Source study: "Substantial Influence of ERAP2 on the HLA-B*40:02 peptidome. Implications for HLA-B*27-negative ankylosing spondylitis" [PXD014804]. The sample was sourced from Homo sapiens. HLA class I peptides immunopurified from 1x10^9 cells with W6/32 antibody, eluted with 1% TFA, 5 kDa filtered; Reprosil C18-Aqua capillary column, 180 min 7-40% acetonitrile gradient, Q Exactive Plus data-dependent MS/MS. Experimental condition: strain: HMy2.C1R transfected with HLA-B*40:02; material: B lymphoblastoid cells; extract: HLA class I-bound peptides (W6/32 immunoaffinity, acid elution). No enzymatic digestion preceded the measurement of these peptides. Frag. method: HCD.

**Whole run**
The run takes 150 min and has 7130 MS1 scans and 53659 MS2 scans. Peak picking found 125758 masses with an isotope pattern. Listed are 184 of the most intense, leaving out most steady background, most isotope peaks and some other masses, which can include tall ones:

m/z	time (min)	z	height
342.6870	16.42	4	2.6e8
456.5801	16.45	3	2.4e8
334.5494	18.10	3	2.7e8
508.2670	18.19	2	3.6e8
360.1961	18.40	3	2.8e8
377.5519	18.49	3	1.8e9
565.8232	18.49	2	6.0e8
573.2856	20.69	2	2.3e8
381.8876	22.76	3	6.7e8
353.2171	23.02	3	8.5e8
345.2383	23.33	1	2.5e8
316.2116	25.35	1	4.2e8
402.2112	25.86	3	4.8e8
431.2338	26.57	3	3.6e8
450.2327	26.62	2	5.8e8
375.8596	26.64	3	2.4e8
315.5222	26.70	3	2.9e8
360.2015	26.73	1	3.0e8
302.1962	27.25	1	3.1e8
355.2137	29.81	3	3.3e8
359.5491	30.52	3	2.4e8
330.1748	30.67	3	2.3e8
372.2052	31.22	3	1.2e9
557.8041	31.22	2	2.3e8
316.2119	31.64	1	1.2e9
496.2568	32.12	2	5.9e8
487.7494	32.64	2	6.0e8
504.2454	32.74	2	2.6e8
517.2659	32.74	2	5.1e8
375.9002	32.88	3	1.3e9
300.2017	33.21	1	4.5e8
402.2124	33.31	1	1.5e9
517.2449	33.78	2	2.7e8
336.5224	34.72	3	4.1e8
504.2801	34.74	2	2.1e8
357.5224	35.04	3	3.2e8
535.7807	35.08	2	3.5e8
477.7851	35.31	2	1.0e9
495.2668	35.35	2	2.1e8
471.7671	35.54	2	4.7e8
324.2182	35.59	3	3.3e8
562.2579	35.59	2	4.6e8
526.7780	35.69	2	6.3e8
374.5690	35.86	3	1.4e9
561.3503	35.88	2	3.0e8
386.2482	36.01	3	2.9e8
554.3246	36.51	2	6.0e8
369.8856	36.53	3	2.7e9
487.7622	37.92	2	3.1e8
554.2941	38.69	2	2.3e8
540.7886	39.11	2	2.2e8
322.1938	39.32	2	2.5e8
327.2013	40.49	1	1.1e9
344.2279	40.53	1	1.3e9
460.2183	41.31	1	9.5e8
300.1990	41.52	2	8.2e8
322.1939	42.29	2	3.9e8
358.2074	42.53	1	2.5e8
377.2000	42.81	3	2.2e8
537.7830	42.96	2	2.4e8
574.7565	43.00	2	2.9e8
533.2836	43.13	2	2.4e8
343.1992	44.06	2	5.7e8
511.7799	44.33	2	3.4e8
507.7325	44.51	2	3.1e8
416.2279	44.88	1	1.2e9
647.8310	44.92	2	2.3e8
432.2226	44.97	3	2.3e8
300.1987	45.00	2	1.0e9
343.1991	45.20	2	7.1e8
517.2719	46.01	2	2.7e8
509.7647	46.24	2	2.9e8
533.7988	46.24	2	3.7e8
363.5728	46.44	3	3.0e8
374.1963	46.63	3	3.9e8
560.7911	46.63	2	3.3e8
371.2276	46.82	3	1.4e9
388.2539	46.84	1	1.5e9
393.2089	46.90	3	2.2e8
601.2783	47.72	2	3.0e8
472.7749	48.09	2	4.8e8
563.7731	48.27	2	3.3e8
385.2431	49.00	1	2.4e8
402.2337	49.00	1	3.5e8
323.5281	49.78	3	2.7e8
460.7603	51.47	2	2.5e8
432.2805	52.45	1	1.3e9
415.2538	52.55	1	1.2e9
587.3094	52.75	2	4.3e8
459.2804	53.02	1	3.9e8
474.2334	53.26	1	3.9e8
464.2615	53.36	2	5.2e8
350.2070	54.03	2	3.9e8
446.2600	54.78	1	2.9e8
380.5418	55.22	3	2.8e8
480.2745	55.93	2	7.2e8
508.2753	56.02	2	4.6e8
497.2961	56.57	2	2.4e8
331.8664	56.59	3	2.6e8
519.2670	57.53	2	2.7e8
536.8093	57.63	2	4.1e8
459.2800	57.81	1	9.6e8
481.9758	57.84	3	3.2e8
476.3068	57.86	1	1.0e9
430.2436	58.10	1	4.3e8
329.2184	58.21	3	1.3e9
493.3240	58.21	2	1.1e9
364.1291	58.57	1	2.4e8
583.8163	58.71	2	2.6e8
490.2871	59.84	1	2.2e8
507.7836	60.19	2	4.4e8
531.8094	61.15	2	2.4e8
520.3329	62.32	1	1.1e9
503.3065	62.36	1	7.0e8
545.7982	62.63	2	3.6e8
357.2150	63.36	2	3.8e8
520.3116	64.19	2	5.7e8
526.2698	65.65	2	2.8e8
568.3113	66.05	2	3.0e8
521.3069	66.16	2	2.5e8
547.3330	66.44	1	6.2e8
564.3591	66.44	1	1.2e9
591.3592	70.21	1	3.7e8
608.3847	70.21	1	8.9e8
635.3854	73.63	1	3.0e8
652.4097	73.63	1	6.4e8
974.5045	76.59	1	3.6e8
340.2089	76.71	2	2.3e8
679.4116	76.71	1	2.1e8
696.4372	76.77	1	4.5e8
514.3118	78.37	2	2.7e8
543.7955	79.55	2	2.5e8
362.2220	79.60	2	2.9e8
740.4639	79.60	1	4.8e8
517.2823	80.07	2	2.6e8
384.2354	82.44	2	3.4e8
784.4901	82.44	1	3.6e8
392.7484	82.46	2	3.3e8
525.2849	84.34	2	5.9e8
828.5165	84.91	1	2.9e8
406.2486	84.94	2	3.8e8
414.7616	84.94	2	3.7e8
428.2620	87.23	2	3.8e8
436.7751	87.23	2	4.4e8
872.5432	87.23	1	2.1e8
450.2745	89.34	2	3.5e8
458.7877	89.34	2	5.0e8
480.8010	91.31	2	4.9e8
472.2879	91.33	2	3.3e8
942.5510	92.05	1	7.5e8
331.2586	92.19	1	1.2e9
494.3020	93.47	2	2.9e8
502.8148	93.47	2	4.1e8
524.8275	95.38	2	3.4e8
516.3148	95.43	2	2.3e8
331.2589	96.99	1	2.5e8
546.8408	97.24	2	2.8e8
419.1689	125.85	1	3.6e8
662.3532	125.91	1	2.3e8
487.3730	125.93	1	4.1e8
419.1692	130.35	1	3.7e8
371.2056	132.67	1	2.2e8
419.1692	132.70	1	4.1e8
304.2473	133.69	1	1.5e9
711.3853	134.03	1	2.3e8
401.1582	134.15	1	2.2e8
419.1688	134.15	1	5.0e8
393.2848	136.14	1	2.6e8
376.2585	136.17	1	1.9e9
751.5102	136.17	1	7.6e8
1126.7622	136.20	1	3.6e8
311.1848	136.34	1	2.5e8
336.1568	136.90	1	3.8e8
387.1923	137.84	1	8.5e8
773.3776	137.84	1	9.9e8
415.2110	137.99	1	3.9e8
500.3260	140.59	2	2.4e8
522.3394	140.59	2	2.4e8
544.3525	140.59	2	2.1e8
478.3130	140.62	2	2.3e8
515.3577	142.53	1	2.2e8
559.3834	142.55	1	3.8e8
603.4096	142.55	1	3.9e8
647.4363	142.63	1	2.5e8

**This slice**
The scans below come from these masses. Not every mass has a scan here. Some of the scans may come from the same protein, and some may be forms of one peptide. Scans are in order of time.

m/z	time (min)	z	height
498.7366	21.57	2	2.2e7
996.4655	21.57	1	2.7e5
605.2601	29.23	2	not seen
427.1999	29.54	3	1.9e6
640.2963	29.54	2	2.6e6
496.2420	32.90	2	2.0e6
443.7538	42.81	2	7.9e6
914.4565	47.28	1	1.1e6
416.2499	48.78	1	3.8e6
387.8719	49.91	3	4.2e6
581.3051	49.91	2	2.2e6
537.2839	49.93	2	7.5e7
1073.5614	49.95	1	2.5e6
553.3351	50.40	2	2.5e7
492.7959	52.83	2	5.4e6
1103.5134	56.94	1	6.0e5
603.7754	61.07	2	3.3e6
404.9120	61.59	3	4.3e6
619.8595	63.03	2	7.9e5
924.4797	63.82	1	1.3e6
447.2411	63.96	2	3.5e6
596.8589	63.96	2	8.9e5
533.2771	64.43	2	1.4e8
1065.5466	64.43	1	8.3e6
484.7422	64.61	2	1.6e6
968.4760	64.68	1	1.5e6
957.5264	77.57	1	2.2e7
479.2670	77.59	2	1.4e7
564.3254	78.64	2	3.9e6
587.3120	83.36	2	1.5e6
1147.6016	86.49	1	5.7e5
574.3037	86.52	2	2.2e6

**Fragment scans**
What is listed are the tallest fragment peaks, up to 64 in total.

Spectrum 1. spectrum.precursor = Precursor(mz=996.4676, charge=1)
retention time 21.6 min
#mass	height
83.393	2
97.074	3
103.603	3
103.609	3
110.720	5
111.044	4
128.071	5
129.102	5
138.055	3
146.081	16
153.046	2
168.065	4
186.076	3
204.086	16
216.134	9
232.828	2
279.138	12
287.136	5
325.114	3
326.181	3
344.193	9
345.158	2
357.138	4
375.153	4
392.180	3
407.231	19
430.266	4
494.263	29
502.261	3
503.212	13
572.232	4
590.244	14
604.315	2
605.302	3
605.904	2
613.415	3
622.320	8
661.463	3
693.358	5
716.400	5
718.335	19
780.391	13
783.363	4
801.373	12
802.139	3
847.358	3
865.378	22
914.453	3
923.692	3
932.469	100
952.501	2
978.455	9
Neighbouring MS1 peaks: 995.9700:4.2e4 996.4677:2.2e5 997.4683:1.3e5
What each peak is: int. SK (216.134); y(2) (279.138); int. SAQ (287.136); int. QSK-H2O (326.181); int. QSK (344.193); b(4)-H2O (357.138); b(4) (375.153); y(3) (407.231); y(4)-CH4SO (430.266); y(4) (494.263); b(5) (503.212); b(6)-H2O (572.232); b(6) (590.244); y(5)-H2O (604.315); y(5)-NH3 (605.302); y(5) (622.320); y(6) (693.358); b(7) (718.335); y(7) (780.391); b(8)-CH4SO (801.373); b(8)-H2O (847.358); b(8) (865.378); p-CH4SO (932.469); p-H2O (978.455)
Possible peptides: {"SESAQSKM[+15.9949]L": "confident"}
Source protein: HLA class II histocompatibility antigen, DQ beta 1 chain (HLA-DQB1, P01920) (or a close relative)

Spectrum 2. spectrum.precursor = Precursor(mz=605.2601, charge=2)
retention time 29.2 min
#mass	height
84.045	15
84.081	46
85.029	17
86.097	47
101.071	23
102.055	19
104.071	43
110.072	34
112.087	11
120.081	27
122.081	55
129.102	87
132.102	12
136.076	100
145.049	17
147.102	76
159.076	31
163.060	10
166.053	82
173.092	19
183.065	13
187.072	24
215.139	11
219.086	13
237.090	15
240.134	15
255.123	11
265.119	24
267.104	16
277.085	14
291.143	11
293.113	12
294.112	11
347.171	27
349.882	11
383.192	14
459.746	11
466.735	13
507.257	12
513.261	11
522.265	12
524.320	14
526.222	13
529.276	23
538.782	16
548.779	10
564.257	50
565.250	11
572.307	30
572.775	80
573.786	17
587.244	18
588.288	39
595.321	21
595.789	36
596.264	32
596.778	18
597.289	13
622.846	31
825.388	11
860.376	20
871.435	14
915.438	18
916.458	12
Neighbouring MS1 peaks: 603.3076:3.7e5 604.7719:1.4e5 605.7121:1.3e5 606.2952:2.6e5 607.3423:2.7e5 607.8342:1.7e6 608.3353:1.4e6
What each peak is: imm E-H2O (84.045); imm K-NH3 (84.081); imm Q (101.071); imm E (102.055); imm Y (136.076); a(2) (159.076); y(1) (166.053); b(2) (187.072); y(2) (267.104); p-H2O++ (596.264); y(7) (860.376)
Possible peptides: {"GEYSQKYSTM[+15.9949]": "fairly confident"}
Source protein: PAS domain-containing serine/threonine-protein kinase (PASK, Q96RG2)

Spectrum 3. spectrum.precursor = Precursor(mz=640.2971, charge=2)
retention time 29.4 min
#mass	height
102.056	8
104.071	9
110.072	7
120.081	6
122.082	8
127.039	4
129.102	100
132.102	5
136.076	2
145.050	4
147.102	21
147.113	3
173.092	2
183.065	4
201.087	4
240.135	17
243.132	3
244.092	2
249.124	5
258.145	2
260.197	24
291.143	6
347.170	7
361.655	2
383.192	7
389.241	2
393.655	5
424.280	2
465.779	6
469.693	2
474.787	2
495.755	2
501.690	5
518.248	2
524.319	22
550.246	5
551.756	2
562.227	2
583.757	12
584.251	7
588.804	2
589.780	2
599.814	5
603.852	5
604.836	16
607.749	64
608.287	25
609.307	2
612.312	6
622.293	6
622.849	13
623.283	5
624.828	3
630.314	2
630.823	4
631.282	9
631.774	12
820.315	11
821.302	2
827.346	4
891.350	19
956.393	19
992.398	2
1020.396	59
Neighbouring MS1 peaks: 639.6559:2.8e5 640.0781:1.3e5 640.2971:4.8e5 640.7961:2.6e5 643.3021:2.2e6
What each peak is: imm E (102.056); y(1) (132.102); y(2) (260.197); y(3) (389.241); b(8)-H2O++ (501.690); b(4) (562.227); b(6) (820.315); b(7) (891.350); b(8)-CH4SO (956.393); a(8) (992.398); b(8) (1020.396)
Possible peptides: {"REM[+15.9949]EEEAEKL": "confident"}
Source protein: Polyadenylate-binding protein 2 (PABPN1, Q86U42)

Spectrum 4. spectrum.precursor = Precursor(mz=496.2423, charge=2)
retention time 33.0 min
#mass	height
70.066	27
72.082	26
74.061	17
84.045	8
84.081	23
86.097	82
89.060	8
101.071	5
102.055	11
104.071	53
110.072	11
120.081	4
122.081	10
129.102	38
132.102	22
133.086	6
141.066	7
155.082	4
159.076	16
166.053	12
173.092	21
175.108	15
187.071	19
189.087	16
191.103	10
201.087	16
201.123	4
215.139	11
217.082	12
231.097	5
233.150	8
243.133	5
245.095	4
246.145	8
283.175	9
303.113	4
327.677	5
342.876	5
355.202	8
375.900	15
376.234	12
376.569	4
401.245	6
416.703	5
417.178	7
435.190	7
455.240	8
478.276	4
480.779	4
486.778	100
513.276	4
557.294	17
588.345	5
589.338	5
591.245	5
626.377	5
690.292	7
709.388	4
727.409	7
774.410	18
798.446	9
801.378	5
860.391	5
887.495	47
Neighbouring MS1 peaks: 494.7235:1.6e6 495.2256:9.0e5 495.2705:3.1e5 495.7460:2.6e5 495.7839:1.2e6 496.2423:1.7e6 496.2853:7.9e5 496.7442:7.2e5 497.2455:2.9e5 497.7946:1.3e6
What each peak is: imm P (70.066); imm T (74.061); imm E-H2O (84.045); imm K-NH3 (84.081); imm L/I (86.097); imm E (102.055); y(2)-H2O (173.092); y(2) (191.103); b(6)++ (327.677); y(4)-H2O (417.178); y(4) (435.190); b(5) (557.294); b(7) (801.378)
Possible peptides: {"KEADLPM[+15.9949]TA": "tentative", "ATFDPVDNI": "doubtful"}
Source protein: DDB1- and CUL4-associated factor 1 (DCAF1, Q9Y4B6), if the peptide is right

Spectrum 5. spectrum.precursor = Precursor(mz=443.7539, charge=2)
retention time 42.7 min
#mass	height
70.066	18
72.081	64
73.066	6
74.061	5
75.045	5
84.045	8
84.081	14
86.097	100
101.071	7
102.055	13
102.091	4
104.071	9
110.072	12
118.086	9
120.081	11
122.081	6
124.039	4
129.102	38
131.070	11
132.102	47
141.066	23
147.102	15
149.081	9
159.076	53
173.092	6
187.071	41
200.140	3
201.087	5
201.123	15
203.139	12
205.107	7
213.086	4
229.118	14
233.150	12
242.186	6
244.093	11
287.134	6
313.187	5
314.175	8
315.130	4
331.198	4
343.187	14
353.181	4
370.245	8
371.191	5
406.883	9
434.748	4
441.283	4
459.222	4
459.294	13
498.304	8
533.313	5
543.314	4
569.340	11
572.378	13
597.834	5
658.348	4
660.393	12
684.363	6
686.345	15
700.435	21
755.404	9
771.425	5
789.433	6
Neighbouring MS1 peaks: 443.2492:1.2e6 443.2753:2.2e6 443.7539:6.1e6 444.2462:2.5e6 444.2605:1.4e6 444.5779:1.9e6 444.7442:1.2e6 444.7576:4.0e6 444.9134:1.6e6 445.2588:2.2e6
What each peak is: imm E-H2O (84.045); imm K-NH3 (84.081); imm L/I (86.097); imm Q (101.071); imm E (102.055); y(1) (132.102); a(2) (159.076); b(2) (187.071); y(2) (203.139); int. LK (242.186); b(3) (244.093); a(4) (287.134); y(3)-H2O (313.187); y(3)-NH3 (314.175); b(4) (315.130); y(3) (331.198); int. LKQ (370.245); int. EGAL (371.191); p-H2O++ (434.748); y(4)-H2O (441.283); y(4) (459.294); y(5) (572.378); b(7) (684.363); y(7) (700.435); b(8) (755.404)
Possible peptides: {"GEGALKQAL": "confident"}
Source protein: Elongation factor G, mitochondrial (GFM1, Q96RP9)

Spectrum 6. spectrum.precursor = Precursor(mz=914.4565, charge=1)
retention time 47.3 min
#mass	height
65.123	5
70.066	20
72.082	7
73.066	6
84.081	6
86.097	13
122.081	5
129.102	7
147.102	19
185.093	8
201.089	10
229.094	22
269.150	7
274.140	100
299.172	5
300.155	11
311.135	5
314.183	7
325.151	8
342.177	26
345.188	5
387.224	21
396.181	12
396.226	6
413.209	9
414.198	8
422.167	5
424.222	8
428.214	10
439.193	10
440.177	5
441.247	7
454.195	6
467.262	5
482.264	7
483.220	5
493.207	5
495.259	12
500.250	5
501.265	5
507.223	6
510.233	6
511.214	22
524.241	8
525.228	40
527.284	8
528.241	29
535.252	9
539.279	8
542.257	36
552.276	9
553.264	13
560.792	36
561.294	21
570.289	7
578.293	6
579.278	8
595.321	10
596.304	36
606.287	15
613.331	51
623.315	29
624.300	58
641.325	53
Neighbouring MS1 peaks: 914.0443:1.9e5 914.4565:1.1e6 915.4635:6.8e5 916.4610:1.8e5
What each peak is: imm P (70.066); imm V (72.082); imm L/I (86.097); int. PS (185.093); b(2) (201.089); int. NGG (229.094); y(3) (274.140); b(3) (300.155); int. NGGL (342.177); y(4) (387.224); b(4) (414.198); b(5)-NH3 (454.195); a(6) (500.250); y(6) (501.265); b(6)-H2O (510.233); b(6)-NH3 (511.214); b(6) (528.241); a(7) (613.331); b(7)-H2O (623.315); b(7)-NH3 (624.300); b(7) (641.325)
Possible peptides: {"AEVNGGLPSA": "confident"}
Source protein: Transcription factor E2-alpha (TCF3, P15923)

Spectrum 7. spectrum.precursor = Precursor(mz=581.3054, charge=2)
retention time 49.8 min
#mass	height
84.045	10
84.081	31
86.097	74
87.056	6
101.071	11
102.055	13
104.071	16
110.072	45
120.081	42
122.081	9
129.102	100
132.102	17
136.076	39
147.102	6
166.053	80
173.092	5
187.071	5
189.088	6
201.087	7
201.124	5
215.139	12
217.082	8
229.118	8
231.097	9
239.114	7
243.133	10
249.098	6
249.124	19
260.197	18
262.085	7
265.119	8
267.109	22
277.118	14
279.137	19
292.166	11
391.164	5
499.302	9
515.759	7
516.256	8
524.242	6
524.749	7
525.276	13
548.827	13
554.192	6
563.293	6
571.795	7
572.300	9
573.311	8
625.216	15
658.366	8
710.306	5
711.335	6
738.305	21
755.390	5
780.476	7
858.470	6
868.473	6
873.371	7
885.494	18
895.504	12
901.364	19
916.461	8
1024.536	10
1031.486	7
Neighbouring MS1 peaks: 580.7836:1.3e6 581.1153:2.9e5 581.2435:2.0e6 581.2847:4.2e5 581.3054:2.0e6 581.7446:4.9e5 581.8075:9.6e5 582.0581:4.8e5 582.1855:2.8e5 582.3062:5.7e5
What each peak is: imm E-H2O (84.045); imm L/I (86.097); imm N (87.056); imm Q (101.071); imm E (102.055); imm F (120.081); y(1) (132.102); y(2)-NH3 (229.118); a(2) (249.124); b(2) (277.118); b(3) (391.164); b(8)++ (515.759); b(8)++ M+1 (516.256); p-H2O++ (572.300); y(5) (658.366); y(7)-NH3 (868.473); y(7) (885.494); b(7) (916.461)
Possible peptides: {"FENIRQQNL": "confident"}
Source protein: DNA endonuclease RBBP8 (RBBP8, Q99708)

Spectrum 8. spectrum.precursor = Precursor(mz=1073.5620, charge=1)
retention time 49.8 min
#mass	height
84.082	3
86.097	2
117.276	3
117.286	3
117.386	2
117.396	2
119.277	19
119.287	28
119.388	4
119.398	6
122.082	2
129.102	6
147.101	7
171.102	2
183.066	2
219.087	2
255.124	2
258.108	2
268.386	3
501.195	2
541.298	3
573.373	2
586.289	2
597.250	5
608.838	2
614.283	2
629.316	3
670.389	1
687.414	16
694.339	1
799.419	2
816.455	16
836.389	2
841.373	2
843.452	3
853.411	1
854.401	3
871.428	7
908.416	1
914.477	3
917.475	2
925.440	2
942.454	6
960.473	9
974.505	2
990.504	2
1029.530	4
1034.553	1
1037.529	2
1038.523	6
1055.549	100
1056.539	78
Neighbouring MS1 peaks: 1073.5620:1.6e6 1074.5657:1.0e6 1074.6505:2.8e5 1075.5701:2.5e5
What each peak is: imm L/I (86.097); b(2) (258.108); b(4) (501.195); y(5) (573.373); b(5)-NH3 (597.250); b(5) (614.283); y(6)-NH3 (670.389); y(6) (687.414); y(7) (816.455); b(7)-H2O (853.411); b(7)-NH3 (854.401); b(7) (871.428); b(8)-NH3 (925.440); b(8) (942.454); p-H2O (1055.549); p-NH3 (1056.539)
Possible peptides: {"QEENITRAL": "confident"}
Source protein: DNA-directed RNA polymerases I, II, and III subunit RPABC1 (POLR2E, P19388)

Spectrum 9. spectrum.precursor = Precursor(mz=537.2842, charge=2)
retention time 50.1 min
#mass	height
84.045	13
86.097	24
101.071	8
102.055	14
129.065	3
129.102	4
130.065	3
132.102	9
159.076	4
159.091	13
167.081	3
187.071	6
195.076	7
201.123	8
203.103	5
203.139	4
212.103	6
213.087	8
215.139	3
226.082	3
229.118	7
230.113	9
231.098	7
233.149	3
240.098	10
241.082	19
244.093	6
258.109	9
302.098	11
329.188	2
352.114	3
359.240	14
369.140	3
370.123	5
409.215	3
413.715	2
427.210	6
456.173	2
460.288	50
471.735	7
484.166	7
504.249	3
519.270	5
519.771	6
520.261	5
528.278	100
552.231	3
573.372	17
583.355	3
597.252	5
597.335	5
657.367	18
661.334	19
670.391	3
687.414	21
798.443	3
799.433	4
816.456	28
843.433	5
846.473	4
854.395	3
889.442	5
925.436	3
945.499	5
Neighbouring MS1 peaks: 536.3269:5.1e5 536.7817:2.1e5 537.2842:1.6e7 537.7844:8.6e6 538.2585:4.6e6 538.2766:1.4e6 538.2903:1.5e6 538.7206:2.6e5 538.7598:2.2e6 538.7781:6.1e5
Same neutral mass as scan 8, in a different charge state and at about the same time. Recurring here: scan 8's b(2), y(5), y(6) and y(7).
What each peak is: imm E-H2O (84.045); imm L/I (86.097); a(1) (101.071); imm E (102.055); y(1) (132.102); y(2) (203.139); int. IT (215.139); int. EN-H2O (226.082); a(2) (230.113); b(2)-H2O (240.098); b(2)-NH3 (241.082); int. EN (244.093); b(2) (258.109); y(3) (359.240); b(3)-H2O (369.140); b(3)-NH3 (370.123); b(7)-H2O++ (427.210); y(4) (460.288); b(8)++ (471.735); b(4)-NH3 (484.166); p-H2O++ (528.278); y(5) (573.372); b(5)-NH3 (597.252); y(6)-NH3 (670.391); y(6) (687.414); y(7)-H2O (798.443); y(7)-NH3 (799.433); y(7) (816.456); b(7)-NH3 (854.395); b(8)-NH3 (925.436); y(8) (945.499)
Possible peptides: {"QEENITRAL": "confident"}
Source protein: DNA-directed RNA polymerases I, II, and III subunit RPABC1 (POLR2E, P19388)

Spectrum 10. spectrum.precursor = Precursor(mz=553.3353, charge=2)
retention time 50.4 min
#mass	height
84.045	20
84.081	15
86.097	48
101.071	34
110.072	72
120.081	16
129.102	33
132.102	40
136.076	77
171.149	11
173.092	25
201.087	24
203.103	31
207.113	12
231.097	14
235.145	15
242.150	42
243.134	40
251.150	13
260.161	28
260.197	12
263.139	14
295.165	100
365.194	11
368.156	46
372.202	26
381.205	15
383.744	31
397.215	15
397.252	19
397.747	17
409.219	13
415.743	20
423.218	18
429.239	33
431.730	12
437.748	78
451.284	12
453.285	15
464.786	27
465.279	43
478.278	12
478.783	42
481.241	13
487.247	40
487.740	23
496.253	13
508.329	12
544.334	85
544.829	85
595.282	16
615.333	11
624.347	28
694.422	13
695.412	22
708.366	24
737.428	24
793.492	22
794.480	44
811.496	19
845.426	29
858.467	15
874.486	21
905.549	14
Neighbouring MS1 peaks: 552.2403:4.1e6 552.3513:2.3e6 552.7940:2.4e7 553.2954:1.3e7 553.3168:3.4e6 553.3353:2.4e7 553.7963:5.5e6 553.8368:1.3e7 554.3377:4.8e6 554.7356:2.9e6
What each peak is: imm E-H2O (84.045); imm K-NH3 (84.081); imm L/I (86.097); a(1) (101.071); y(1) (132.102); imm Y (136.076); y(2) (295.165); b(7)-H2O++ (397.252); b(7)-NH3++ (397.747); b(8)-H2O++ (478.783); p-H2O++ (544.334); p-NH3++ (544.829); b(6)-H2O (694.422); b(6)-NH3 (695.412); b(7)-H2O (793.492); b(7)-NH3 (794.480); b(7) (811.496)
Possible peptides: {"QEKKVVVYL": "leaning"}
Source protein: Dipeptidyl peptidase 1 (CTSC, P53634), if the peptide is right
Probably co-isolated: TEHINIHQL (2+, m/z 552.79): b(2) (231.097); y(2) (260.161); b(3) (368.156); b(4) (481.241); b(5) (595.282); y(5) (624.347); b(6) (708.366); y(6) (737.428); b(7) (845.426); y(7) (874.486)

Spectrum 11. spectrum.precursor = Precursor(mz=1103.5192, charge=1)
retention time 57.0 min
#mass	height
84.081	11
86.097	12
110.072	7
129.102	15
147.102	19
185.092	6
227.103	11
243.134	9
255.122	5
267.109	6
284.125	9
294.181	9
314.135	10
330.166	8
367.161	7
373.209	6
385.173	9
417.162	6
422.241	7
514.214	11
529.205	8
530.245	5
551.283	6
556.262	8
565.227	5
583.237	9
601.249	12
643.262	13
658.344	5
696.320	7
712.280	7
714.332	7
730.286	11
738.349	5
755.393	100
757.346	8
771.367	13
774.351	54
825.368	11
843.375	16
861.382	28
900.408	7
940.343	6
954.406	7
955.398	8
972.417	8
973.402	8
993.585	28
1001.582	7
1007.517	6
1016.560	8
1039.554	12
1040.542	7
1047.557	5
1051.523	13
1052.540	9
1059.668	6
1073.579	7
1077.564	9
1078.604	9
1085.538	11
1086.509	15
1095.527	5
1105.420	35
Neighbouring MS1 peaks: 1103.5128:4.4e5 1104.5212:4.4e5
What each peak is: imm L/I (86.097); b(2) (243.134); int. PEG (284.125); int. ESP (314.135); b(3) (330.166); int. PEGT (385.173); int. EGTE (417.162); int. PEGTE (514.214); y(5)-H2O (530.245); b(5) (556.262); int. PEGTEE (643.262); b(7)-H2O (696.320); b(7) (714.332); y(7) (774.351); b(8)-H2O (825.368); b(8) (843.375); y(8) (861.382); b(9)-H2O (954.406); b(9) (972.417)
Possible peptides: {"IESPEGTEEL": "fairly confident"}
Source protein: Mediator of RNA polymerase II transcription subunit 24 (MED24, O75448)

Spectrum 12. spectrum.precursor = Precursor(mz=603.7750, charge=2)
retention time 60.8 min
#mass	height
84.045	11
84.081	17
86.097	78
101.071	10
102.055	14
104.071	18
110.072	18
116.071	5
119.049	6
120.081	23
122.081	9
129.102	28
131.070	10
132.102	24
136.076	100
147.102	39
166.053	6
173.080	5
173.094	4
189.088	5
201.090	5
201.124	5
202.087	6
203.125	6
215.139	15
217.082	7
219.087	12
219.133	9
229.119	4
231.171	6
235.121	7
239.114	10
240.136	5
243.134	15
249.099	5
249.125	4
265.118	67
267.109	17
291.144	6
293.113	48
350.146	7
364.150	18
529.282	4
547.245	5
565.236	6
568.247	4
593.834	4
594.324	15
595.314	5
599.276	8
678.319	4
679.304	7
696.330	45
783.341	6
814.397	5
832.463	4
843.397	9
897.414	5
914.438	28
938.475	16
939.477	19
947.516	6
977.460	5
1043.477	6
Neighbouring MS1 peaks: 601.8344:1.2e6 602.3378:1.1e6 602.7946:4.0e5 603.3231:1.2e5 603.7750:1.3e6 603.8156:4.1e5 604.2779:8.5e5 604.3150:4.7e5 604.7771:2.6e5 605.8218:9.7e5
What each peak is: imm E-H2O (84.045); imm L/I (86.097); imm Q (101.071); imm E (102.055); imm H (110.072); imm F (120.081); y(1) (132.102); imm Y (136.076); y(2)-NH3 (243.134); a(2) (265.118); b(2) (293.113); int. PHD (350.146); b(3) (364.150); int. PHDSQ (565.236); y(5) (599.276); y(6)-H2O (678.319); y(6)-NH3 (679.304); y(6) (696.330); y(7) (843.397); y(8)-NH3 (897.414); y(8) (914.438); y(9) (1043.477)
Possible peptides: {"YEAFPHDSQL": "confident"}
Source protein: Cleavage and polyadenylation specificity factor subunit 1 (CPSF1, Q10570)

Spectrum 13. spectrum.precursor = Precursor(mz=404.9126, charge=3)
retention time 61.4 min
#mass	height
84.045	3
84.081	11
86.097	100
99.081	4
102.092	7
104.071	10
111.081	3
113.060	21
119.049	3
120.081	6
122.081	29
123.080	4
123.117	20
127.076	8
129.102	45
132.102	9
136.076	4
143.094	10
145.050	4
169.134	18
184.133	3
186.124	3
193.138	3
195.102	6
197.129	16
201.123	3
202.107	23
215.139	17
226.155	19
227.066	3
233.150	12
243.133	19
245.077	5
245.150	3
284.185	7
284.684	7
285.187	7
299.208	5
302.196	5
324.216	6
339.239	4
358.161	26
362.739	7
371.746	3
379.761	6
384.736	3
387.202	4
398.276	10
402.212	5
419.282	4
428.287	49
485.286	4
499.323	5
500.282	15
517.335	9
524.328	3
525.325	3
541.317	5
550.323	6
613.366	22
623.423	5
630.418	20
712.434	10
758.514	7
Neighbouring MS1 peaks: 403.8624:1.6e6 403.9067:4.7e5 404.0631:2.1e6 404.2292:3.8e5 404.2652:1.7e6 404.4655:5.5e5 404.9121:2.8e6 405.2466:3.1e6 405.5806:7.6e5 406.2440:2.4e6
What each peak is: imm E-H2O (84.045); imm K-NH3 (84.081); imm L/I (86.097); y(1) (132.102); int. GK (186.124); int. VT (201.123); a(2) (215.139); int. PK (226.155); int. ED-H2O (227.066); y(2) (233.150); b(2) (243.133); int. ED (245.077); int. KLG (299.208); int. PKL (339.239); b(3) (358.161); y(7)++ (379.761); int. LGKV (398.276); y(8)-H2O++ (419.282); y(8)++ (428.287); y(5)-H2O (499.323); y(5) (517.335); b(10)++ (541.317); y(10)++ (550.323); int. PKLGKV (623.423); y(6) (630.418); y(7) (758.514)
Possible peptides: {"IEDPKLGKVTL": "confident"}
Source protein: PAS domain-containing serine/threonine-protein kinase (PASK, Q96RG2)

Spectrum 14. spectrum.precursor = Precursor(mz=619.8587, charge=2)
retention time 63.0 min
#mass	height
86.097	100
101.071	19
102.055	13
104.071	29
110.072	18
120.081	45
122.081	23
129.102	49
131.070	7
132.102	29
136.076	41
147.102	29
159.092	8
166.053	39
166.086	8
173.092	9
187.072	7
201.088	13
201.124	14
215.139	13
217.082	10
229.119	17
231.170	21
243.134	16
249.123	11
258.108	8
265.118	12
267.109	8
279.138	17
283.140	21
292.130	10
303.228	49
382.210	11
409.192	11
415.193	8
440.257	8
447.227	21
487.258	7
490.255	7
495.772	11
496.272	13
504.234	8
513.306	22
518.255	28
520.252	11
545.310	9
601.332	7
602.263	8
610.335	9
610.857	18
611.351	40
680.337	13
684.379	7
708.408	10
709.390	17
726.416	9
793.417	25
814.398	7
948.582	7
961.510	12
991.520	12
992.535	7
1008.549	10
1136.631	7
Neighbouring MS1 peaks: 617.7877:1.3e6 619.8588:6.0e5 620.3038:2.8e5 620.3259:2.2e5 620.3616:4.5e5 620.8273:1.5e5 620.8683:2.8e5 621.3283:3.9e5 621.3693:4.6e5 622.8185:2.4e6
What each peak is: imm L/I (86.097); a(1) (101.071); imm E (102.055); y(1) (132.102); y(2) (231.170); b(2) (258.108); int. QPG (283.140); int. PGQV (382.210); b(9)-H2O++ (495.772); y(5)-NH3 (496.272); y(5) (513.306); b(10)-H2O++ (545.310); p-H2O++ (610.857); p-NH3++ (611.351); b(6)-H2O (708.408); b(6)-NH3 (709.390); b(6) (726.416); b(9)-NH3 (991.520); b(9) (1008.549)
Possible peptides: {"QEVKLQPGQVL": "fairly confident"}
Source protein: Aprataxin (APTX, Q7Z2E3)

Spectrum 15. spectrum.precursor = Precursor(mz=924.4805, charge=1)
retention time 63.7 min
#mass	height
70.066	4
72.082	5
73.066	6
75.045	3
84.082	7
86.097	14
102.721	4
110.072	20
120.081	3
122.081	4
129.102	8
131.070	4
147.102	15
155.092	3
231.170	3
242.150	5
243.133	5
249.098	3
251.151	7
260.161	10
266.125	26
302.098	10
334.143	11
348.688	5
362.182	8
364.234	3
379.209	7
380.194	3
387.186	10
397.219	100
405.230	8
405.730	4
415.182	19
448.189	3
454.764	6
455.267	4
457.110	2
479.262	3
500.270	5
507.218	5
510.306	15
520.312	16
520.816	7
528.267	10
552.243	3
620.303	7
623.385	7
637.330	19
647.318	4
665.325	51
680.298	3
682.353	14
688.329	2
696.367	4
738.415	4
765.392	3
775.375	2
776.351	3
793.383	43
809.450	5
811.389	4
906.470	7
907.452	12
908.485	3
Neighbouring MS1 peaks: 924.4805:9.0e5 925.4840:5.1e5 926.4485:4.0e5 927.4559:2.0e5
What each peak is: imm L/I (86.097); imm H (110.072); y(2)-H2O (242.150); int. IH (251.151); y(2) (260.161); int. HQ (266.125); b(3) (302.098); int. IIH (364.234); y(3)-H2O (379.209); a(4) (387.186); y(3) (397.219); b(4) (415.182); int. DIIH (479.262); a(5) (500.270); y(4) (510.306); b(5) (528.267); y(5) (623.385); a(6) (637.330); b(6)-H2O (647.318); b(6) (665.325); y(6) (738.415); a(7) (765.392); b(7)-H2O (775.375); b(7)-NH3 (776.351); b(7) (793.383); p-H2O (906.470); p-NH3 (907.452)
Possible peptides: {"GEDIIHQL": "confident"}
Source protein: WD repeat-containing protein 75 (WDR75, Q8IWA0)

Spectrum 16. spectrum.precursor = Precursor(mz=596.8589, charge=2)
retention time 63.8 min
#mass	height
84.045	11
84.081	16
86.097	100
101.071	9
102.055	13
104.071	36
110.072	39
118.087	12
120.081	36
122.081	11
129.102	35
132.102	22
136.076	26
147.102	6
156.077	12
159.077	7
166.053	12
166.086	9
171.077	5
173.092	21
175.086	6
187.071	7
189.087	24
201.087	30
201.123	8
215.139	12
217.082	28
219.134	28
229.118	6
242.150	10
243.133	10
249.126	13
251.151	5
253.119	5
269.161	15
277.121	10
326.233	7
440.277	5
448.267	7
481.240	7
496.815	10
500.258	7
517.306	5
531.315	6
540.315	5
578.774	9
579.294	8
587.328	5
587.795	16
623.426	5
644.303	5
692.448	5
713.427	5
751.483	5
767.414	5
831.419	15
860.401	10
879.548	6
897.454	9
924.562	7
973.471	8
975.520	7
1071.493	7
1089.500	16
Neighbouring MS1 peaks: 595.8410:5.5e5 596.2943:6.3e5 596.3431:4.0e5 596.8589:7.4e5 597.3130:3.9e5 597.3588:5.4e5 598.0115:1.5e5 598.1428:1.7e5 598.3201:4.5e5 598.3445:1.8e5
What each peak is: imm E-H2O (84.045); imm K-NH3 (84.081); imm L/I (86.097); imm Q (101.071); imm E (102.055); imm H (110.072); y(1) (132.102); a(2) (173.092); b(2) (201.087); y(2)-H2O (251.151); y(2) (269.161); y(7)++ (440.277); y(8)++ (496.815); b(9)++ (531.315); y(5) (623.426); y(6) (751.483); y(7) (879.548); b(8) (924.562)
Possible peptides: {"AEIQQKILHL": "confident"}
Source protein: Dipeptidyl peptidase 1 (CTSC, P53634)

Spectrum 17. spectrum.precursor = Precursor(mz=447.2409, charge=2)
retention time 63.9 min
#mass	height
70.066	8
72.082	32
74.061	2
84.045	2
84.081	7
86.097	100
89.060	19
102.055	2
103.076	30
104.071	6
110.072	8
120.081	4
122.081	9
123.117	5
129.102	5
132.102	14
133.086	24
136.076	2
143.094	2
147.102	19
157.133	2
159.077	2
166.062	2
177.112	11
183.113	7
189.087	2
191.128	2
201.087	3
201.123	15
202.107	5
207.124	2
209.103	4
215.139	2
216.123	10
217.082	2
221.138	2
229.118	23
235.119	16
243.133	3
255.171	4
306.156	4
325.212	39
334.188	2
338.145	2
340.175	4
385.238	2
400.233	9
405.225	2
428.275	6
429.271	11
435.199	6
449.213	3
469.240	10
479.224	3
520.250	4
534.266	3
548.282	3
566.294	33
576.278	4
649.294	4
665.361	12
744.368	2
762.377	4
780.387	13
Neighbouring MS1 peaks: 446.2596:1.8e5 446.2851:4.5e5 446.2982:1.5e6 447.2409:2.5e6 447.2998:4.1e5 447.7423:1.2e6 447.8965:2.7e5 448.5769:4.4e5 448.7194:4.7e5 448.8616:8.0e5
What each peak is: imm P (70.066); imm V (72.082); imm E-H2O (84.045); imm L/I (86.097); imm E (102.055); imm H (110.072); y(1) (132.102); int. AE (201.087); a(2) (201.123); int. PH-CO (207.124); int. HA (209.103); b(2) (229.118); int. PH (235.119); y(2)-H2O (243.133); int. PHA (306.156); int. VPH (334.188); int. HAE (338.145); int. VPHA (405.225); int. PHAE (435.199); int. DVPH (449.213); y(4) (469.240); y(5)-H2O (548.282); y(5) (566.294); y(6) (665.361); b(7)-H2O (744.368); b(7) (762.377); y(7) (780.387)
Possible peptides: {"LDVPHAEL": "confident"}
Source protein: PAS domain-containing serine/threonine-protein kinase (PASK, Q96RG2)

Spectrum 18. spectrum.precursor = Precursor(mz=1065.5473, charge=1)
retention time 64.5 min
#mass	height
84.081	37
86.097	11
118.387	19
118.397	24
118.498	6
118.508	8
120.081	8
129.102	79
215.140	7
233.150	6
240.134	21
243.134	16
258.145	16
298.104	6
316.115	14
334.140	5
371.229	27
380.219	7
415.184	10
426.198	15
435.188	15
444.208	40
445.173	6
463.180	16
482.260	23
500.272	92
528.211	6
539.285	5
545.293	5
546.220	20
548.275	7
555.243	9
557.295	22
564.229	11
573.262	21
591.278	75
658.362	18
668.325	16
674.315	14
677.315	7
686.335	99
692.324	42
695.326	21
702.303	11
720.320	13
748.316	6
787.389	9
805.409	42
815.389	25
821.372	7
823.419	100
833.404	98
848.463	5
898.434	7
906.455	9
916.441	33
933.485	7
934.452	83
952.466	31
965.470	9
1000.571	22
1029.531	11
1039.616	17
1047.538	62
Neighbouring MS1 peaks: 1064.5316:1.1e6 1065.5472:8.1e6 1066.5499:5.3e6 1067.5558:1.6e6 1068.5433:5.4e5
What each peak is: imm K-NH3 (84.081); imm L/I (86.097); imm F (120.081); a(2) (215.140); y(2) (233.150); int. EK-H2O (240.134); b(2) (243.134); int. EK (258.145); int. EGE-H2O (298.104); int. EGE (316.115); int. GEF (334.140); b(3) (371.229); y(3) (380.219); int. GEFT (435.188); int. EKEG (444.208); int. EGEF (463.180); b(4)-H2O (482.260); b(4) (500.272); b(5)-H2O (539.285); y(5)-H2O (548.275); b(5) (557.295); b(6)-H2O (668.325); y(6)-H2O (677.315); b(6) (686.335); y(6) (695.326); y(7)-H2O (805.409); b(7)-H2O (815.389); y(7) (823.419); b(7) (833.404); a(8) (906.455); b(8)-H2O (916.441); b(8) (934.452); y(8) (952.466); p-H2O (1047.538)
Possible peptides: {"IEKEGEFTL": "confident"}
Source protein: Non-structural maintenance of chromosomes element 1 homolog (NSMCE1, Q8WV22)

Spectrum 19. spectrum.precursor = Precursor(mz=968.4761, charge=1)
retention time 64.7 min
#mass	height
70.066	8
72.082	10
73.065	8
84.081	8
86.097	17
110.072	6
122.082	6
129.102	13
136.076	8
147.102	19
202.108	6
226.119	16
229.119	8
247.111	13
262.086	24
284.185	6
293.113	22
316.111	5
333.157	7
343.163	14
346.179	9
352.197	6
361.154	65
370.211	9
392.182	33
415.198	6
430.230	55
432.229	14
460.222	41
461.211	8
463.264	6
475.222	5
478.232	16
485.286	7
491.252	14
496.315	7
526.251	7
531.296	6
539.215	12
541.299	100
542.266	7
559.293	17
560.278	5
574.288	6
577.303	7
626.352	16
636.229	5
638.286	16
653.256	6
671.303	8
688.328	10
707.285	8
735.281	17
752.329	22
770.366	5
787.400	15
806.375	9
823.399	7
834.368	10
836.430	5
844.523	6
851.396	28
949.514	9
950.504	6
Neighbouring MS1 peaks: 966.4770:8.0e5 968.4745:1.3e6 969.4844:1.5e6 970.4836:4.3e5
What each peak is: imm V (72.082); imm Y (136.076); b(2) (293.113); int. VVM[+15.9949] (346.179); int. VM[+15.9949]N (361.154); b(3) (392.182); y(4)-H2O (460.222); y(4)-NH3 (461.211); int. EVVM[+15.9949] (475.222); y(4) (478.232); b(4) (491.252); y(5)-NH3 (560.278); b(5)-CH4SO (574.288); y(5) (577.303); b(5) (638.286); b(6)-CH4SO (688.328); b(6) (752.329); y(7)-H2O (787.400); a(7) (823.399); b(7)-NH3 (834.368); b(7) (851.396)
Possible peptides: {"YEVVM[+15.9949]NVV": "confident"}
Source protein: WASH complex subunit 4 (WASHC4, Q2M389)

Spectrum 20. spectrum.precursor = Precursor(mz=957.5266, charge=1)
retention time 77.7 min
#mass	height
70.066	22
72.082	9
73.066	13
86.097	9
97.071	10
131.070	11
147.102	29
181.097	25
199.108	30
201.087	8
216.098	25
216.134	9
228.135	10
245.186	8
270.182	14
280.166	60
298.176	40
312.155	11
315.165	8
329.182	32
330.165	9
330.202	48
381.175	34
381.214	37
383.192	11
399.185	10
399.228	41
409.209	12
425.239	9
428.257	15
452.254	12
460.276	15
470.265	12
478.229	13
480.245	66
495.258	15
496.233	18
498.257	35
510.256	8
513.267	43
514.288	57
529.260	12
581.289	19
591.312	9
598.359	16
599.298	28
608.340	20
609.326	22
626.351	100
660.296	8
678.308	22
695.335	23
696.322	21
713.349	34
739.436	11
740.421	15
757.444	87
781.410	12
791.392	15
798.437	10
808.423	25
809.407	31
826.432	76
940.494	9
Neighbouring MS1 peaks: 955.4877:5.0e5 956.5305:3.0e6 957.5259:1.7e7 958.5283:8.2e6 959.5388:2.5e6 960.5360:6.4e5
What each peak is: imm P (70.066); imm V (72.082); imm L/I (86.097); b(2) (201.087); y(2) (245.186); int. PTV-H2O (280.166); int. PTV (298.176); int. VTN (315.165); int. TNI (329.182); b(4)-H2O (381.175); b(4) (399.185); y(4) (460.276); b(5)-H2O (480.245); b(5) (498.257); int. PTVTN (513.267); b(6)-H2O (581.289); b(6) (599.298); int. PTVTNI (626.351); b(7)-H2O (695.335); b(7)-NH3 (696.322); b(7) (713.349); y(7)-H2O (739.436); y(7)-NH3 (740.421); y(7) (757.444); a(8) (798.437); b(8)-H2O (808.423); b(8)-NH3 (809.407); b(8) (826.432); p-NH3 (940.494)
Possible peptides: {"AEPTVTNIL": "confident"}
Source protein: Mediator of RNA polymerase II transcription subunit 24 (MED24, O75448)

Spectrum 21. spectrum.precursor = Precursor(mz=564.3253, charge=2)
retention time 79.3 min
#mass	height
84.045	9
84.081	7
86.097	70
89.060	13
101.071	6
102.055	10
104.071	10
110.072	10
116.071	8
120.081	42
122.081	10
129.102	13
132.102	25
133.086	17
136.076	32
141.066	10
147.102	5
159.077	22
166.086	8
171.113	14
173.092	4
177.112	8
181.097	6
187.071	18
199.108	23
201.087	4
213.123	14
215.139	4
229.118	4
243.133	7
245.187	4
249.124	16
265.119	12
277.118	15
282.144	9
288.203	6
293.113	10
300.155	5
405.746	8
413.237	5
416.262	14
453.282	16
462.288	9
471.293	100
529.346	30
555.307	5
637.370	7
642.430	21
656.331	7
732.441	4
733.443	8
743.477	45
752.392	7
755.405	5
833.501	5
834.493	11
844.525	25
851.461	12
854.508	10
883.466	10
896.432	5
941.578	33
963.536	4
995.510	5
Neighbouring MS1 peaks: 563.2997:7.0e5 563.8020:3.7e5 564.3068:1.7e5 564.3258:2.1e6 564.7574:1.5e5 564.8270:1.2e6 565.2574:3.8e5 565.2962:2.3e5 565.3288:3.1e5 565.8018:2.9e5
What each peak is: imm E-H2O (84.045); imm L/I (86.097); imm Q (101.071); imm E (102.055); y(1) (132.102); a(2) (159.077); int. PT-CO (171.113); int. PT-H2O (181.097); b(2) (187.071); int. PT (199.108); int. TL (215.139); int. PTT-H2O (282.144); y(2) (288.203); int. PTT (300.155); int. PTTL (413.237); y(3) (416.262); y(8)-H2O++ (462.288); y(8)++ (471.293); y(4) (529.346); y(5) (642.430); y(6) (743.477); y(7) (844.525); y(8) (941.578)
Possible peptides: {"GEPTTLLQRL": "confident"}
Source protein: DNA-binding protein RFX5 (RFX5, P48382)

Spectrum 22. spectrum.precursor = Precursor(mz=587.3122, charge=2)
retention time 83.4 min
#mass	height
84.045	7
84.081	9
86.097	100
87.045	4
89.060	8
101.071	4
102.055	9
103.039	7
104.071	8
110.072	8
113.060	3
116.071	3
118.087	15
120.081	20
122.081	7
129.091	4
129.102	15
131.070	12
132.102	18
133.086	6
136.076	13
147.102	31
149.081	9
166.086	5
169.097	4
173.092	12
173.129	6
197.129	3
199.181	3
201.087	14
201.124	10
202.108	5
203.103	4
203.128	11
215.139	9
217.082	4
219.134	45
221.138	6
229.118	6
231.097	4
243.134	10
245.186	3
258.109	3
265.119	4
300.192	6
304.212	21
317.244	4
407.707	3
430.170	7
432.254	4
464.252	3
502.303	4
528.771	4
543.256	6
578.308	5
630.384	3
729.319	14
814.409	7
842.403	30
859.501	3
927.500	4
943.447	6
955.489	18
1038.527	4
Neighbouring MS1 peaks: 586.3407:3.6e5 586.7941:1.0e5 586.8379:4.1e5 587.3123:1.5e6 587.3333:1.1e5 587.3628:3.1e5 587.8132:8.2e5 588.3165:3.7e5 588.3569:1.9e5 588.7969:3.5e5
What each peak is: imm E-H2O (84.045); imm L/I (86.097); imm E (102.055); imm H (110.072); y(1) (118.087); imm Y (136.076); int. LT-H2O (197.129); y(2)-H2O (201.124); int. LT (215.139); y(2) (219.134); int. EL (243.134); a(2) (265.119); b(3) (430.170); y(8)-H2O++ (432.254); b(9)++ (528.771); b(4) (543.256); p-H2O++ (578.308); b(6) (729.319); a(7) (814.409); b(7) (842.403); b(8) (955.489); b(9)-H2O (1038.527)
Possible peptides: {"YEHLGELLTV": "confident"}
Source protein: WASH complex subunit 4 (WASHC4, Q2M389)

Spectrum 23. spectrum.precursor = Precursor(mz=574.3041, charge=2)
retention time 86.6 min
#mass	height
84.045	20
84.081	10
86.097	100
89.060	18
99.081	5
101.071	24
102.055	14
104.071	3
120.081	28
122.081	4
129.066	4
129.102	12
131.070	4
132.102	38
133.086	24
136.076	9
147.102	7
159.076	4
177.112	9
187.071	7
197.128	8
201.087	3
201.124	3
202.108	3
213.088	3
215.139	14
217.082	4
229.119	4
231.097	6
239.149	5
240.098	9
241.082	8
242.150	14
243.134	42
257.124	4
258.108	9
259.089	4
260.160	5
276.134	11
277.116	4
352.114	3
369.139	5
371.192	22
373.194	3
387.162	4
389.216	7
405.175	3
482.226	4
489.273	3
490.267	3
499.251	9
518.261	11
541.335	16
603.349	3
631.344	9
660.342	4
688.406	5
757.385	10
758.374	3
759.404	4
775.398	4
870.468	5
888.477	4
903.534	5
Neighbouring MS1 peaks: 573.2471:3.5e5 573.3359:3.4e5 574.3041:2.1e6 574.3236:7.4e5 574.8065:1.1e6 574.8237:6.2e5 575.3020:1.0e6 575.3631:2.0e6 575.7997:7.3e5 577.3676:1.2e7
What each peak is: imm E-H2O (84.045); imm L/I (86.097); imm Q (101.071); imm E (102.055); imm F (120.081); y(1) (132.102); a(2) (215.139); int. EQ-H2O (240.098); int. LQ (242.150); b(2) (243.134); int. QQ (257.124); int. EQ (258.108); int. QF (276.134); b(3) (371.192); int. QFL (389.216); int. EQF (405.175); a(4) (490.267); y(4)-H2O (499.251); b(4) (518.261); a(5) (603.349); b(5) (631.344); b(6) (759.404)
Possible peptides: {"LEQFLQQEL": "fairly confident", "LEQFLQEQL": "doubtful"}
Source protein: DNA-directed RNA polymerases I, II, and III subunit RPABC1 (POLR2E, P19388)

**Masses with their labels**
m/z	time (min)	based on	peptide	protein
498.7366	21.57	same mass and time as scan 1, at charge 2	SESAQSKM[+15.9949]L	HLA-DQB1 (or a close relative)
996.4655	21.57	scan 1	SESAQSKM[+15.9949]L	HLA-DQB1 (or a close relative)
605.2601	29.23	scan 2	GEYSQKYSTM[+15.9949]	PASK
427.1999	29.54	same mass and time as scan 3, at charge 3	REM[+15.9949]EEEAEKL	PABPN1
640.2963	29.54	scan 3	REM[+15.9949]EEEAEKL	PABPN1
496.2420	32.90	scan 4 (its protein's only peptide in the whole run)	KEADLPM[+15.9949]TA (uncertain)	DCAF1, if the peptide is right (rests on one peptide)
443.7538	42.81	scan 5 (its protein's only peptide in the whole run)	GEGALKQAL	GFM1 (rests on one peptide)
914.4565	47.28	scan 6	AEVNGGLPSA	TCF3
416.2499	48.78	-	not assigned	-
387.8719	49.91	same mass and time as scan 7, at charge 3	FENIRQQNL	RBBP8
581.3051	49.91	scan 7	FENIRQQNL	RBBP8
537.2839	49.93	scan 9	QEENITRAL	POLR2E
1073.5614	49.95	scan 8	QEENITRAL	POLR2E
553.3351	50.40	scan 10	QEKKVVVYL (uncertain)	CTSC, if the peptide is right
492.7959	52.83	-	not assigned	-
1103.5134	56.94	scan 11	IESPEGTEEL	MED24
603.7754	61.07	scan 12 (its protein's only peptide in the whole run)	YEAFPHDSQL	CPSF1 (rests on one peptide)
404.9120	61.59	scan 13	IEDPKLGKVTL	PASK
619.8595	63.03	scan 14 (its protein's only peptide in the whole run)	QEVKLQPGQVL	APTX (rests on one peptide)
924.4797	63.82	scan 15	GEDIIHQL	WDR75
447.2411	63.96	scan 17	LDVPHAEL	PASK
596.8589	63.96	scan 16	AEIQQKILHL	CTSC
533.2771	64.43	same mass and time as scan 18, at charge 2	IEKEGEFTL	NSMCE1
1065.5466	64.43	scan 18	IEKEGEFTL	NSMCE1
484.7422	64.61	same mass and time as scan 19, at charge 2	YEVVM[+15.9949]NVV	WASHC4
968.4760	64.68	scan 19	YEVVM[+15.9949]NVV	WASHC4
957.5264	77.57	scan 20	AEPTVTNIL	MED24
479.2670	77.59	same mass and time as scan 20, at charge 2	AEPTVTNIL	MED24
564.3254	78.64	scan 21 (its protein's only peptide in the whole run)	GEPTTLLQRL	RFX5 (rests on one peptide)
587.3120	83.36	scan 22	YEHLGELLTV	WASHC4
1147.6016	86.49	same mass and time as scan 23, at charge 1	LEQFLQQEL	POLR2E
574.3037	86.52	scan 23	LEQFLQQEL	POLR2E

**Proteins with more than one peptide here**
- Scans 2, 13 and 17: 3 peptides of PAS domain-containing serine/threonine-protein kinase (PASK, Q96RG2). These scans cover residues 675-682, 993-1002 and 1041-1051 of its 1323 residues.
- Scans 8, 9 and 23: 2 peptides of DNA-directed RNA polymerases I, II, and III subunit RPABC1 (POLR2E, P19388). These scans cover residues 95-103 and 127-135 of its 210 residues.
- Scans 11 and 20: 2 peptides of Mediator of RNA polymerase II transcription subunit 24 (MED24, O75448). These scans cover residues 294-303 and 413-421 of its 989 residues.
- Scans 19 and 22: 2 peptides of WASH complex subunit 4 (WASHC4, Q2M389). These scans cover residues 155-162 and 190-199 of its 1173 residues.